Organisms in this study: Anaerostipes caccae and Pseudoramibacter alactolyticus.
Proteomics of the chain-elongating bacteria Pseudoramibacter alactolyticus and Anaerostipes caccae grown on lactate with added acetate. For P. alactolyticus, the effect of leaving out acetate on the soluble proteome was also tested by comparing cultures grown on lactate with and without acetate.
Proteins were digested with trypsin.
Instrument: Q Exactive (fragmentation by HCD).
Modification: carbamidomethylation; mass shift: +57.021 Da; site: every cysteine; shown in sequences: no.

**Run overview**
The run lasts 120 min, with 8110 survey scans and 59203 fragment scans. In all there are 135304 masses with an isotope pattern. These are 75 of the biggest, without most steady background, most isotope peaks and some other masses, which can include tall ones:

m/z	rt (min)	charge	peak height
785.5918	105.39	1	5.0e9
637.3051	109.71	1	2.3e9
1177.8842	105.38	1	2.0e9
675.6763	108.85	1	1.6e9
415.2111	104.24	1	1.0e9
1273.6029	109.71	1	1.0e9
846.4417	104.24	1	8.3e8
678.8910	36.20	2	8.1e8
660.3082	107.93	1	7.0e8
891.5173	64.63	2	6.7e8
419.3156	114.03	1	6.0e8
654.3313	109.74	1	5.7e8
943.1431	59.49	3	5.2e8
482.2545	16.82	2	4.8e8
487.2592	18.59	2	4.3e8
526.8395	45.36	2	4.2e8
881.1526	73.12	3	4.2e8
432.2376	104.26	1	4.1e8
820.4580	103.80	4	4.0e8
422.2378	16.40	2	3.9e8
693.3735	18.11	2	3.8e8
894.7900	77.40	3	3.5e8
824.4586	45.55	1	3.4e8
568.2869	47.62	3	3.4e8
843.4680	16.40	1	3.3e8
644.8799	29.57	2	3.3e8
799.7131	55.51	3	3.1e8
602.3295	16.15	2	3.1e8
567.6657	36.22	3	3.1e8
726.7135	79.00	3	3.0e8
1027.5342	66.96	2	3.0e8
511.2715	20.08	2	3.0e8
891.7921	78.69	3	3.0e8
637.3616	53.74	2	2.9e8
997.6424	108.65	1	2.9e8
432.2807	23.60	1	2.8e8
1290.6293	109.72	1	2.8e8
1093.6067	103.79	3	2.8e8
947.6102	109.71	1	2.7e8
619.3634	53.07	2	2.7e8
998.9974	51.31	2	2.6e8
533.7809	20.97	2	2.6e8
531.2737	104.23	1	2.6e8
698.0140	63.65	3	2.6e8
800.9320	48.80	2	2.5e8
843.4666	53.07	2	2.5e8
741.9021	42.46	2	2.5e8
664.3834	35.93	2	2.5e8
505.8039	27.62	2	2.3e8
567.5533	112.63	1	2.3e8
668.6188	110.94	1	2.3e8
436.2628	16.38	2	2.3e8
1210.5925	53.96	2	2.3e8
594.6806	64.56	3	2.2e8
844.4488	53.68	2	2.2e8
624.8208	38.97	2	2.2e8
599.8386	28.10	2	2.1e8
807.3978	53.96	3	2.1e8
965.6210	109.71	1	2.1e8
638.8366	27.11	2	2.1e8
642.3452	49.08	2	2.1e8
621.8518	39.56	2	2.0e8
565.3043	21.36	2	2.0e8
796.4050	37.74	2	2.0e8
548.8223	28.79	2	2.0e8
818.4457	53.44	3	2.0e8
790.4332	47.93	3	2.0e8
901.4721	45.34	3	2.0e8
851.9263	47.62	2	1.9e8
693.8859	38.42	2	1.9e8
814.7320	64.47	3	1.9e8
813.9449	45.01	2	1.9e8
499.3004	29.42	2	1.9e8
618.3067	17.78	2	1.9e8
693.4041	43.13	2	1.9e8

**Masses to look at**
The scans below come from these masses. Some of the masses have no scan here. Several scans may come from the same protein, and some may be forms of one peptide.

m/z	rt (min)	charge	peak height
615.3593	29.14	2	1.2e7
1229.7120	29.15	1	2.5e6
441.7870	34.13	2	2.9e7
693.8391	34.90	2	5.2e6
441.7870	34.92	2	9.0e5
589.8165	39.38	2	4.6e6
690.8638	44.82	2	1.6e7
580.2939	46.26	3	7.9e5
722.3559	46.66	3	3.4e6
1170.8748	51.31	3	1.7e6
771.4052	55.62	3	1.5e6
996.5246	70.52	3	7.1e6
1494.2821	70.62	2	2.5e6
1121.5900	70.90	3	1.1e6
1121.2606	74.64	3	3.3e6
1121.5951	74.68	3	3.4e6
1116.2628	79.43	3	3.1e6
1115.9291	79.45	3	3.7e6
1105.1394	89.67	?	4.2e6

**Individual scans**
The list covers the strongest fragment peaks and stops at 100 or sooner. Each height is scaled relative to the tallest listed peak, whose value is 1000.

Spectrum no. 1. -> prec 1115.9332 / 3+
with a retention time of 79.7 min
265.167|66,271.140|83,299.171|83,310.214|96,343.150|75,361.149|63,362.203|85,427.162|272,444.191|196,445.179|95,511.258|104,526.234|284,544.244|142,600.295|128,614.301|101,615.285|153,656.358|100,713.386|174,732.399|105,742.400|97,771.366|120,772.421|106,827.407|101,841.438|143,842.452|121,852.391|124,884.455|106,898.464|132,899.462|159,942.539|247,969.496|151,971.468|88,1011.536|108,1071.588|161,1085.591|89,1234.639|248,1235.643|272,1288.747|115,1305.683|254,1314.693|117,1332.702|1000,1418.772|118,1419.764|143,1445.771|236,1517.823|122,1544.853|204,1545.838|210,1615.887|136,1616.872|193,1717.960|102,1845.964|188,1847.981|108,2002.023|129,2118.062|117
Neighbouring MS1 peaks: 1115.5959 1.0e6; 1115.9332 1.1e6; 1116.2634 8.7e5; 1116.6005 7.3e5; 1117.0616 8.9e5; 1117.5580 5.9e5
Assignment: CSLTVALPVISAMGVETAVIPTAVLSTHTMFK isolated at M+1
Conf.: 90%
Protein: pyridoxal kinase (HMP0721_1748, E6MIB3)
Assigned peaks:
310.214,int. LPV
343.150,b3-H2O
361.149,b3
444.191,b4-H2O
614.301,b6-H2O
842.452,b8
1235.643,y11
1314.693,y12-H2O
1332.702,y12
1445.771,y13
1544.853,y14
1615.887,y15
1845.964,y17

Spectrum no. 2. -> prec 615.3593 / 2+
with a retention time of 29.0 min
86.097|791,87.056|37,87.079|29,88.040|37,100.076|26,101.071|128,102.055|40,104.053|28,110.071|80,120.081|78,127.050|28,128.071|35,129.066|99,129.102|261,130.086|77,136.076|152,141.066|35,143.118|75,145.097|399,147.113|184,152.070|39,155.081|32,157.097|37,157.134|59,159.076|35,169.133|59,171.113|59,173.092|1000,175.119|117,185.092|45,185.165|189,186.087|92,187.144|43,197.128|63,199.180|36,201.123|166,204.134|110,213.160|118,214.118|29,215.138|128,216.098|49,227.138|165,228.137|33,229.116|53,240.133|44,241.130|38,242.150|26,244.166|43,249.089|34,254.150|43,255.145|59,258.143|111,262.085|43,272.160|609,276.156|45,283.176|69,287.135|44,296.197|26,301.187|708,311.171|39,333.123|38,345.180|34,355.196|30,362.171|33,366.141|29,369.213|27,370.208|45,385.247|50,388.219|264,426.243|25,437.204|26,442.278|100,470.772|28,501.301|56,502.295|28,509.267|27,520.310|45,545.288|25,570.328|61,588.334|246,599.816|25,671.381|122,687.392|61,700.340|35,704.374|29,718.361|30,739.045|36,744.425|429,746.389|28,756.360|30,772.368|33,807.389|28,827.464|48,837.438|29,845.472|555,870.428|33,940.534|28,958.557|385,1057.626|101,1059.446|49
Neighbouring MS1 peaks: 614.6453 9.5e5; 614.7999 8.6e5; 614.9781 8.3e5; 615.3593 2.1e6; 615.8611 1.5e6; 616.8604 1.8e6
Assignment: TAVLTGVSLSPGK
Conf.: 99%
Protein: pyridoxal kinase (HMP0721_1748, E6MIB3)
Assigned peaks:
86.097,Imm-L/I
129.102,y1-H2O
130.086,y1-NH3
141.066,int. TG-H2O
143.118,int. AV-CO
145.097,a2
147.113,y1
155.081,b2-H2O
157.097,int. GV
159.076,int. TG
171.113,int. AV
173.092,b2
185.092,int. SP
185.165,int. VL-CO
187.144,int. LT-CO
197.128,int. LT-H2O
201.123,int. SL
204.134,y2
213.160,int. VL
215.138,int. LT
240.133,int. TGV-H2O
244.166,a3
254.150,b3-H2O
258.143,int. TGV
272.160,b3
283.176,y3-H2O
301.187,y3
355.196,int. LSPG
370.208,y4-H2O
385.247,b4
388.219,y4
470.772,y10-H2O++
501.301,y5
520.310,y11-H2O++
570.328,y6-H2O
588.334,y6
744.425,y8
827.464,y9-H2O
845.472,y9
958.557,y10
1057.626,y11

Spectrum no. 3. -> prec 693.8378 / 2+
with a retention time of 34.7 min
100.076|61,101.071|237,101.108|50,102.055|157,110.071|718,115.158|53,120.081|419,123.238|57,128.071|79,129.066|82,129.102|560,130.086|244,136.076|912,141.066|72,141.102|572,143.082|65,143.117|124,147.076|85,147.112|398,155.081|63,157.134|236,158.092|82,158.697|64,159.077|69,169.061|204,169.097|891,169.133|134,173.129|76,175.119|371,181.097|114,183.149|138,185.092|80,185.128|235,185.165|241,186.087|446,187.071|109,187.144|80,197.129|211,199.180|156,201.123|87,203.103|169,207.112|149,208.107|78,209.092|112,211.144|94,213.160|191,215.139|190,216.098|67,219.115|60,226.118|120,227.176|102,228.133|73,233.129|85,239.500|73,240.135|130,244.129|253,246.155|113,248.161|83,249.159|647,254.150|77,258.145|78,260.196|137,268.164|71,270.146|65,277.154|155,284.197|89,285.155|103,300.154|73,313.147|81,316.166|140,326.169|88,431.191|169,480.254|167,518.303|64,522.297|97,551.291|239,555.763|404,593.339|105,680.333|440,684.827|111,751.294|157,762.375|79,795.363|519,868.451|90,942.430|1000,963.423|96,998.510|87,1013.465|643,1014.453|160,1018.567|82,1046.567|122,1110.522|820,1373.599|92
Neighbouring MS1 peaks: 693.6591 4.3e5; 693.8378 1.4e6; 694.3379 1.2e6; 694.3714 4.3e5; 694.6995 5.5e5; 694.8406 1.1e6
Assignment: LYPAFDEAYAAR
Conf.: 99%
Protein: pyridoxal kinase (HMP0721_1748, E6MIB3)
Assigned peaks:
102.055,Imm-E
120.081,Imm-F
136.076,Imm-Y
158.092,y1-NH3
175.119,y1
246.155,y2
249.159,a2
277.154,b2
316.166,int. PAF
431.191,int. PAFD
480.254,y4
551.291,y5
555.763,y10++
680.333,y6
684.827,p-H2O++
795.363,y7
942.430,y8
1013.465,y9
1110.522,y10

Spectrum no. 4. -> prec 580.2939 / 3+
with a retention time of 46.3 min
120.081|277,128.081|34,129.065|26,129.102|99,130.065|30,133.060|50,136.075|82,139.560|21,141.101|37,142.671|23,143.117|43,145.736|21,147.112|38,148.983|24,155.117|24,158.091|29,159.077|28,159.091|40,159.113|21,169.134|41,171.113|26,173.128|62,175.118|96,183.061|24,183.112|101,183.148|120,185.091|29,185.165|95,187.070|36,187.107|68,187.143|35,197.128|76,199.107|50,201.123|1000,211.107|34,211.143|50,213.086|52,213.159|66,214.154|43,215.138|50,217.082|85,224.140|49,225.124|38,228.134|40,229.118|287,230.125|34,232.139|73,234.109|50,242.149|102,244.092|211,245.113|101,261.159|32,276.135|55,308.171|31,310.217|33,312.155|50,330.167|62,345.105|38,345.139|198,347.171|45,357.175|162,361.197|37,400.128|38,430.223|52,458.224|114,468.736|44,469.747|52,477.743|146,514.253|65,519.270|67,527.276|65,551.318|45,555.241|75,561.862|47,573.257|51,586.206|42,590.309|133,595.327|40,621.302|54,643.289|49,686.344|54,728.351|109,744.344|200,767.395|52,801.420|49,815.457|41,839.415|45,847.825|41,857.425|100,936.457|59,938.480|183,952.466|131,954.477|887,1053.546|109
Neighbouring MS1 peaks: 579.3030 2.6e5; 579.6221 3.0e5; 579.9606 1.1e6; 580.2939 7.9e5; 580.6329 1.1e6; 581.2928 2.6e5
Assignment: DLTDQIVPITEH(+15.99)WR
Conf.: 65%
Lower-ranked matches: DLTDQIVPITEHW(+15.99)R - 10%
Protein: pyridoxal kinase (HMP0721_1748, E6MIB3), if the peptide is right
Assigned peaks for the first candidate:
158.091,y1-NH3
159.091,Imm-W
169.134,int. VP-CO
175.118,y1
183.148,int. PI-CO
185.165,int. IV-CO
187.143,int. LT-CO
197.128,int. VP
201.123,a2
211.107,b2-H2O
211.143,int. PI
213.159,int. IV
214.154,int. QI-CO
215.138,int. LT
217.082,int. TD
229.118,b2
242.149,int. QI
244.092,int. DQ
312.155,b3-H2O
330.167,b3
345.139,int. TDQ
357.175,int. DQI
361.197,y2
458.224,int. LTDQ
468.736,y7-H2O++
477.743,y7++
514.253,y3
527.276,y8++
555.241,b5-H2O
573.257,b5
643.289,y4
686.344,b6
744.344,y5
767.395,b7-H2O
839.415,y6-H2O
857.425,y6
936.457,y7-H2O
954.477,y7
1053.546,y8

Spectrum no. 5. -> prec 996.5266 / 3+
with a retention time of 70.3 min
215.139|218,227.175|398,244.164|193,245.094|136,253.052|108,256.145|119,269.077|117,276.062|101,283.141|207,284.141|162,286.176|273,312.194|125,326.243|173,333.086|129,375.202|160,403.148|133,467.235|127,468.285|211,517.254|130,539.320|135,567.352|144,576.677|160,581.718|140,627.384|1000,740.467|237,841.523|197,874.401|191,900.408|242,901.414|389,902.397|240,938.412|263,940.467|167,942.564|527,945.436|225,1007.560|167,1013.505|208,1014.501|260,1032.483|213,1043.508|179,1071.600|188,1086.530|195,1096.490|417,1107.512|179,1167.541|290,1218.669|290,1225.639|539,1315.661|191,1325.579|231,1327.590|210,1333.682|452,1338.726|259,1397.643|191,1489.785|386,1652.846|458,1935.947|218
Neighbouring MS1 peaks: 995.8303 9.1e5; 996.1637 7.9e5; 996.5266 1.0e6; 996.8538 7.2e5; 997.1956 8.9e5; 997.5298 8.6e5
Assignment: TIAVTVANPANPWYGVDFETTIPELIR
Conf.: 90%
Protein: pyridoxal kinase (HMP0721_1748, E6MIB3)
Assigned peaks:
215.139,b2
283.141,int. ANP
286.176,b3
468.285,b5-H2O
567.352,b6-H2O
627.384,y5
740.467,y6
841.523,y7
942.564,y8
1071.600,y9
1218.669,y10
1333.682,y11
1489.785,y13
1652.846,y14

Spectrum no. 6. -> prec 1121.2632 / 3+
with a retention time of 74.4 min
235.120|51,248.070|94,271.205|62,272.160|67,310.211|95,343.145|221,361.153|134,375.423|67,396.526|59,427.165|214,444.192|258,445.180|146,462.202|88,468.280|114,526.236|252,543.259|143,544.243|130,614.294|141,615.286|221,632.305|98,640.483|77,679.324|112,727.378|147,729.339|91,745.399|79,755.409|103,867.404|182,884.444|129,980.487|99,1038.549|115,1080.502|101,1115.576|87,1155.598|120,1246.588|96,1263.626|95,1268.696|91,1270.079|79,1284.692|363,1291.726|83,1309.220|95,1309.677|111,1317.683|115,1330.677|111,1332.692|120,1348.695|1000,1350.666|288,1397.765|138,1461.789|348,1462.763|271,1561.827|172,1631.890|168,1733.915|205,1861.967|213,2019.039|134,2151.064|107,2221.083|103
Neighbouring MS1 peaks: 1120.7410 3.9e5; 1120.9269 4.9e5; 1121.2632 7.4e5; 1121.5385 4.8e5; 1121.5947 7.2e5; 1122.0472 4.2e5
Assignment: CSLTVALPVISAMGVETAVIPTAVLSTHTM(+15.99)FK isolated at M+1
Conf.: 80%
Lower-ranked matches: CSLTVALPVISAMGVETAVIPTAVLSTH(+15.99)TMFK isolated at M+1 - 5%
Protein: pyridoxal kinase (HMP0721_1748, E6MIB3)
Assigned peaks for the first candidate:
248.070,b2
272.160,int. TVA
310.211,int. LPV
343.145,b3-H2O
361.153,b3
444.192,b4-H2O
462.202,b4
468.280,int. PVISA
543.259,b5-H2O
614.294,b6-H2O
632.305,b6
679.324,y5
727.378,b7-H2O
745.399,b7
867.404,y7
980.487,y8
1284.692,y12-CH4SO
1330.677,y12-H2O
1348.695,y12
1461.789,y13
1631.890,y15
1861.967,y17

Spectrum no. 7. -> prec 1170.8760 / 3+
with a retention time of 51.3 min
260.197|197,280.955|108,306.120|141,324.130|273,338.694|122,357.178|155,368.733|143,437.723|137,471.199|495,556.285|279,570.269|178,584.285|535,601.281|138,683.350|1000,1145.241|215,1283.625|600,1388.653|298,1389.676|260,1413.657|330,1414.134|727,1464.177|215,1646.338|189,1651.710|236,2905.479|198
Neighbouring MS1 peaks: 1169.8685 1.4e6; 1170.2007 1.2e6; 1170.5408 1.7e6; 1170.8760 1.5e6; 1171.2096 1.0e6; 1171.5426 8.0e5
Assignment: HADFIVPNITEACFMTGTDYRETTDEAYIK isolated at M+2
Conf.: 50%
Lower-ranked matches: HADFIVPN(+0.98)ITEACFMTGTDYRETTDEAYIK isolated at M+1 - 10%
Protein: pyridoxal kinase (HMP0721_1748, E6MIB3), if the peptide is right
Assigned peaks for the first candidate:
260.197,y2
306.120,b3-H2O
324.130,b3
471.199,b4
556.285,a5
584.285,b5
683.350,b6
1388.653,y11

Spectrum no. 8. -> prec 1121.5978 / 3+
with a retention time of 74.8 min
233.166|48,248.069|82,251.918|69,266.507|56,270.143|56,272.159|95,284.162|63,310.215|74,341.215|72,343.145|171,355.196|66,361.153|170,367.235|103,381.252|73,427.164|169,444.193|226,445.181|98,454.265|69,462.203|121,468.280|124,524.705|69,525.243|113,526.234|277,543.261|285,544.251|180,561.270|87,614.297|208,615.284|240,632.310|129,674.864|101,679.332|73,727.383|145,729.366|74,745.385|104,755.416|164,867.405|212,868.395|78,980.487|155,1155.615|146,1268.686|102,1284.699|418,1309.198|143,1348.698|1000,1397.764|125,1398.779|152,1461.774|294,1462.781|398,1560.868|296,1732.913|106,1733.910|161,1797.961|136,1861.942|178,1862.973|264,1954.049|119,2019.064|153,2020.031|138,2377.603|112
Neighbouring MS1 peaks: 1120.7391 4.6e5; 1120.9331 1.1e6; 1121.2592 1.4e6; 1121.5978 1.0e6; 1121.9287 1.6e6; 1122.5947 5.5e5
Assignment: CSLTVALPVISAMGVETAVIPTAVLSTHTM(+15.99)FK isolated at M+2
Conf.: 85%
Lower-ranked matches: CSLTVALPVISAMGVETAVIPTAVLSTH(+15.99)TMFK isolated at M+2 - 5%
Protein: pyridoxal kinase (HMP0721_1748, E6MIB3)
Assigned peaks for the first candidate:
248.069,b2
270.143,int. PTA
272.159,int. TVA
310.215,int. LPV
343.145,b3-H2O
361.153,b3
381.252,int. VALP
444.193,b4-H2O
462.203,b4
468.280,int. PVISA
525.243,y4-NH3
543.261,b5-H2O
561.270,b5
614.297,b6-H2O
632.310,b6
679.332,y5
727.383,b7-H2O
745.385,b7
867.405,y7
980.487,y8
1284.699,y12-CH4SO
1348.698,y12
1461.774,y13
1462.781,y13 isotope
1560.868,y14
1732.913,y16
1733.910,y16 isotope
1861.942,y17

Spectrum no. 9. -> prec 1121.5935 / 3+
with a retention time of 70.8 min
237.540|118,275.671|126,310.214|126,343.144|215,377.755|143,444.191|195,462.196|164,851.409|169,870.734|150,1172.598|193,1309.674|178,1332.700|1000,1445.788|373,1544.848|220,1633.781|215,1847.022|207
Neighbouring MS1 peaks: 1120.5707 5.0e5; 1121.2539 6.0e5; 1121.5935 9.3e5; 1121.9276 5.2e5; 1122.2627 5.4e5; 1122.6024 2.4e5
Assignment: CSLTVALPVISAM(+15.99)GVETAVIPTAVLSTHTMFK isolated at M+2
Conf.: 55%
Lower-ranked matches: CSLTVALP(+15.99)VISAMGVETAVIPTAVLSTHTMFK isolated at M+2 - 5%
Protein: pyridoxal kinase (HMP0721_1748, E6MIB3), if the peptide is right
Assigned peaks for the first candidate:
310.214,int. LPV
343.144,b3-H2O
444.191,b4-H2O
462.196,b4
851.409,y7
1332.700,y12
1445.788,y13
1544.848,y14

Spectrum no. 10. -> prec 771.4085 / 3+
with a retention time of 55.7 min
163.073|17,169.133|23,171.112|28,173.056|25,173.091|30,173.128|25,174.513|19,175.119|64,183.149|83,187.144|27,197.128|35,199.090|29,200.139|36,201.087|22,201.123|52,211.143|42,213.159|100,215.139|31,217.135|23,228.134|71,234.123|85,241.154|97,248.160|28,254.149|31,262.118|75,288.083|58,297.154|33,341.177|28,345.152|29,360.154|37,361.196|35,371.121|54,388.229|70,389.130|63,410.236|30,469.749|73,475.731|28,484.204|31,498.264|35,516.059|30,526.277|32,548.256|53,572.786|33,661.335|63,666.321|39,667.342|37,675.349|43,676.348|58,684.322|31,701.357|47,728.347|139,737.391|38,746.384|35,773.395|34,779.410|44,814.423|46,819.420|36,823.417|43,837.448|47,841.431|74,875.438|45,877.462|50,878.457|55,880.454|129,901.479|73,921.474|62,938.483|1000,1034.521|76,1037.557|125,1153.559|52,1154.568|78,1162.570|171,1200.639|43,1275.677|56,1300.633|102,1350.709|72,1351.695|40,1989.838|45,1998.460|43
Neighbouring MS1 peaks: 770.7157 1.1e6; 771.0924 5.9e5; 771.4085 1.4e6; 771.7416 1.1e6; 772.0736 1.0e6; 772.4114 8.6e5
Assignment: NFTVKDLTDQIVPITEHWR
Conf.: 99%
Protein: pyridoxal kinase (HMP0721_1748, E6MIB3)
Assigned peaks:
169.133,int. VP-CO
173.128,int. TV-CO
175.119,y1
183.149,int. PI-CO
187.144,int. LT-CO
197.128,int. VP
201.123,int. TV
211.143,int. PI
213.159,int. IV
215.139,int. LT
234.123,a2
262.118,b2
345.152,b3-H2O
361.196,y2
469.749,y7++
498.264,y3
572.786,b10-H2O++
728.347,y5
823.417,y6-H2O
841.431,y6
901.479,b8-H2O
921.474,y7-NH3
938.483,y7
1034.521,b9
1037.557,y8
1162.570,b10
1275.677,b11

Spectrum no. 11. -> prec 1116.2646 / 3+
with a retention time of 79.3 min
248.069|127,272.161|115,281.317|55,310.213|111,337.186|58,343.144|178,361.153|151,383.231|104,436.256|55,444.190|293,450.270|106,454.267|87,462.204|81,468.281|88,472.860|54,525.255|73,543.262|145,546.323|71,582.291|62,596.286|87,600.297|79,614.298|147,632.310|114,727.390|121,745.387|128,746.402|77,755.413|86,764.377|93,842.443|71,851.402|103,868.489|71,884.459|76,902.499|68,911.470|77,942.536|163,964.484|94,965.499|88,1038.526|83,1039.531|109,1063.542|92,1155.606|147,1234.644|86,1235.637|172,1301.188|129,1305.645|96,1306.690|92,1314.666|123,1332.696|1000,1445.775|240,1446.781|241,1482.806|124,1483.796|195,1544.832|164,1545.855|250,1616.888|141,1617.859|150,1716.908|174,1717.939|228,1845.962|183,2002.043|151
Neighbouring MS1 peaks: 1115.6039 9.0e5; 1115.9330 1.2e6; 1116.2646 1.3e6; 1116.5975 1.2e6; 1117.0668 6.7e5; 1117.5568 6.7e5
Assignment: CSLTVALPVISAMGVETAVIPTAVLSTHTMFK isolated at M+2
Conf.: 99%
Protein: pyridoxal kinase (HMP0721_1748, E6MIB3)
Assigned peaks:
248.069,b2
272.161,int. TVA
310.213,int. LPV
343.144,b3-H2O
361.153,b3
444.190,b4-H2O
462.204,b4
468.281,int. PVISA
543.262,b5-H2O
614.298,b6-H2O
632.310,b6
727.390,b7-H2O
745.387,b7
764.377,y6
842.443,b8
851.402,y7
964.484,y8
1063.542,y9
1235.637,y11
1314.666,y12-H2O
1332.696,y12
1445.775,y13
1446.781,y13 isotope
1483.796,y29-H2O++
1544.832,y14
1716.908,y16
1845.962,y17
2002.043,y19

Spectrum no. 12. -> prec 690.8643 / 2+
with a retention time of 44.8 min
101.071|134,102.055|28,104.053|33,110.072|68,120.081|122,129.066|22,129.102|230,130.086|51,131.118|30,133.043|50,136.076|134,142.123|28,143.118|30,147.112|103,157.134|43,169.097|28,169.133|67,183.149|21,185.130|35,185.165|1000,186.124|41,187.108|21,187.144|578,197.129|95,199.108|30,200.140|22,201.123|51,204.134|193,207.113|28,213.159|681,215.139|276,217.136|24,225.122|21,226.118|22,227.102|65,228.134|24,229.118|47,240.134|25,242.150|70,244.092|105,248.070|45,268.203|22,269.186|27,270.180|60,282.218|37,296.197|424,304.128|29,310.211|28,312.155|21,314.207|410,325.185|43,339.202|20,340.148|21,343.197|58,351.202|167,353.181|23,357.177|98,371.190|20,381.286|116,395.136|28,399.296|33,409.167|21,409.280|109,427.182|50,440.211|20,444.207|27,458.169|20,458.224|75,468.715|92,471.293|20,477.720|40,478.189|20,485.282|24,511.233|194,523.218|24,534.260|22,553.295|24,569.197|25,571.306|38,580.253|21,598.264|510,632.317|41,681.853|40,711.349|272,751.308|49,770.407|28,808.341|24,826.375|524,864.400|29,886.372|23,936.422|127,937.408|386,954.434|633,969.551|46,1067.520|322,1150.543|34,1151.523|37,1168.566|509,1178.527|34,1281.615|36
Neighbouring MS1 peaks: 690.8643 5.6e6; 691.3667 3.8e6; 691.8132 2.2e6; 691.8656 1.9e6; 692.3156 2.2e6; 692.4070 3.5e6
Assignment: VLTIQDISCFGK
Conf.: 99%
Protein: pyridoxal kinase (HMP0721_1748, E6MIB3)
Assigned peaks:
101.071,Imm-Q
120.081,Imm-F
129.102,y1-H2O
130.086,y1-NH3
133.043,Imm-C(cam)
147.112,y1
185.165,a2
186.124,y2-H2O
187.108,y2-NH3
187.144,int. LT-CO
197.129,int. LT-H2O
201.123,int. IS
204.134,y2
213.159,b2
215.139,int. LT
229.118,int. DI
242.150,int. IQ
244.092,int. QD
248.070,int. SC
296.197,b3-H2O
314.207,b3
325.185,int. TIQ-H2O
343.197,int. TIQ
351.202,y3
357.177,int. IQD
395.136,int. SCF
409.280,b4-H2O
444.207,int. QDIS
458.224,int. TIQD
468.715,y8-H2O++
477.720,y8++
511.233,y4
534.260,y9++
580.253,y5-H2O
598.264,y5
632.317,y11-H2O++
681.853,p-H2O++
711.349,y6
826.375,y7
936.422,y8-H2O
937.408,y8-NH3
954.434,y8
1067.520,y9
1168.566,y10

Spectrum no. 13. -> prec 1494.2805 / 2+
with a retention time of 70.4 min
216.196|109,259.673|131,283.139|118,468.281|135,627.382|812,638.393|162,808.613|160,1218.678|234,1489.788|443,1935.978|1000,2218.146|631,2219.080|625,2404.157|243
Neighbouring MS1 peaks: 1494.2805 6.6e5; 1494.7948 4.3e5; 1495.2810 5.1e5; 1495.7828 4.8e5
Same neutral mass as scan 5, at another charge and at about the same time. The peaks in common include scan 5's y5, y10 and y13.
Assignment: TIAVTVANPANPWYGVDFETTIPELIR
Conf.: 60%
Protein: pyridoxal kinase (HMP0721_1748, E6MIB3), if the peptide is right
Assigned peaks:
283.139,int. ANP
468.281,b5-H2O
627.382,y5
638.393,b7-H2O
1218.678,y10
1489.788,y13
1935.978,y16
2218.146,y19

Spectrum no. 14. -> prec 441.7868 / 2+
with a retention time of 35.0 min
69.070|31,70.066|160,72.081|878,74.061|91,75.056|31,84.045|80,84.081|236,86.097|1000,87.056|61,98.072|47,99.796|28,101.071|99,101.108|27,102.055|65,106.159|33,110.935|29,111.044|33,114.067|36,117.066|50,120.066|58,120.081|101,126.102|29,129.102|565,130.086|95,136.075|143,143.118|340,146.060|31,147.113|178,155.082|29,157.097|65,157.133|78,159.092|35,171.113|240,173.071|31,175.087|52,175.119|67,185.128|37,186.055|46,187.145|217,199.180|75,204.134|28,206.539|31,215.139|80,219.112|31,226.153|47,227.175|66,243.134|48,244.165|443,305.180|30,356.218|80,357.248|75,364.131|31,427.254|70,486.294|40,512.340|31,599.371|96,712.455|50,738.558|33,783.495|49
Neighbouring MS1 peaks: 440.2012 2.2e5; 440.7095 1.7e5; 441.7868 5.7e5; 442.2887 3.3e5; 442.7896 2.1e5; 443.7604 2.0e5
Assignment: VALLEIPK
Conf.: 99%
Protein: Putative cyclase (HMP0721_0502, E6MET0)
Assigned peaks:
70.066,Imm-P
72.081,Imm-V
84.045,Imm-E-H2O
84.081,Imm-K-NH3
86.097,Imm-L/I
101.108,Imm-K
102.055,Imm-E
129.102,y1-H2O
130.086,y1-NH3
143.118,a2
147.113,y1
157.133,int. AL-CO
171.113,b2
185.128,int. AL
199.180,int. LL-CO
215.139,int. LE-CO
226.153,y2-H2O
227.175,int. LL
243.134,int. LE
244.165,y2
356.218,int. LLE
357.248,y3
427.254,int. ALLE
486.294,y4
599.371,y5
712.455,y6
783.495,y7

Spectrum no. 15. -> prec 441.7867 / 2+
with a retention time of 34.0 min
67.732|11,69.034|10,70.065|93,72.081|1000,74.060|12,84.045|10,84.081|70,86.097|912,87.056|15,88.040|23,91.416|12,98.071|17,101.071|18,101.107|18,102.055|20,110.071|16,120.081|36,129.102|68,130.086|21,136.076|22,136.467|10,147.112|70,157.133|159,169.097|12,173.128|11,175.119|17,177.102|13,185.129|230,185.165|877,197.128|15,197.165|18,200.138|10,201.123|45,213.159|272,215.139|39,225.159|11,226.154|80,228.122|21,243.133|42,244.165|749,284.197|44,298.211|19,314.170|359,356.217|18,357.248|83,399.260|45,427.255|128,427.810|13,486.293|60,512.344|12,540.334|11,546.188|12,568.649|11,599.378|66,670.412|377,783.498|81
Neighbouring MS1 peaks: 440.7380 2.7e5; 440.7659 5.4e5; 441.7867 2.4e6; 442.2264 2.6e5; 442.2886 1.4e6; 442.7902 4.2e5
Assignment: VLALEIPK
Conf.: 70%
Assigned peaks:
70.065,Imm-P
72.081,Imm-V
84.045,Imm-E-H2O
84.081,Imm-K-NH3
86.097,Imm-L/I
101.107,Imm-K
102.055,Imm-E
129.102,y1-H2O
130.086,y1-NH3
147.112,y1
157.133,int. LA-CO
185.129,int. LA
185.165,a2
213.159,b2
215.139,int. LE-CO
226.154,y2-H2O
243.133,int. LE
244.165,y2
284.197,b3
298.211,int. LAL
314.170,int. ALE
356.217,int. LEI
357.248,y3
427.255,int. LALE
486.293,y4
599.378,y5
670.412,y6
783.498,y7

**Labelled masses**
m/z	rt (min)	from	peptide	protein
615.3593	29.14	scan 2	TAVLTGVSLSPGK	pyridoxal kinase (E6MIB3)
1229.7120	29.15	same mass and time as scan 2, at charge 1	TAVLTGVSLSPGK	pyridoxal kinase (E6MIB3)
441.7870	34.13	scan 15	VLALEIPK (uncertain)	-
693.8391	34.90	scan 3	LYPAFDEAYAAR	pyridoxal kinase (E6MIB3)
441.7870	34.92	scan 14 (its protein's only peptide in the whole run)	VALLEIPK	Putative cyclase (E6MET0) (rests on one peptide)
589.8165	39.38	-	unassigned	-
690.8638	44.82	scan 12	VLTIQDISCFGK	pyridoxal kinase (E6MIB3)
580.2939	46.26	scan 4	DLTDQIVPITEH(+15.99)WR (uncertain)	pyridoxal kinase (E6MIB3), if the peptide is right
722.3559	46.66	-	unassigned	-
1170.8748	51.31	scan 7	HADFIVPNITEACFMTGTDYRETTDEAYIK isolated at M+2 (only a guess)	pyridoxal kinase (E6MIB3), if the peptide is right
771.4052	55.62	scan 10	NFTVKDLTDQIVPITEHWR	pyridoxal kinase (E6MIB3)
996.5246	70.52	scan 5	TIAVTVANPANPWYGVDFETTIPELIR	pyridoxal kinase (E6MIB3)
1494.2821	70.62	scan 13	TIAVTVANPANPWYGVDFETTIPELIR (uncertain)	pyridoxal kinase (E6MIB3), if the peptide is right
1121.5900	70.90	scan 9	CSLTVALPVISAM(+15.99)GVETAVIPTAVLSTHTMFK isolated at M+2 (uncertain)	pyridoxal kinase (E6MIB3), if the peptide is right
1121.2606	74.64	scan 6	CSLTVALPVISAMGVETAVIPTAVLSTHTM(+15.99)FK isolated at M+1 (site uncertain)	pyridoxal kinase (E6MIB3)
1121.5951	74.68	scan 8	CSLTVALPVISAMGVETAVIPTAVLSTHTM(+15.99)FK isolated at M+2 (site uncertain)	pyridoxal kinase (E6MIB3)
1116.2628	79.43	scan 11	CSLTVALPVISAMGVETAVIPTAVLSTHTMFK isolated at M+2	pyridoxal kinase (E6MIB3)
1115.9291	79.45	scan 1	CSLTVALPVISAMGVETAVIPTAVLSTHTMFK isolated at M+1	pyridoxal kinase (E6MIB3)
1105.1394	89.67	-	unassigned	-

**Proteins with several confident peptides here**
- Scans 1, 2, 3, 5, 6, 8, 10, 11 and 12: 6 peptides of pyridoxal kinase (HMP0721_1748, E6MIB3). These scans cover residues 4-66, 115-126, 175-187 and 247-273 of its 279 residues. Scans 4, 7, 9 and 13 may belong here too.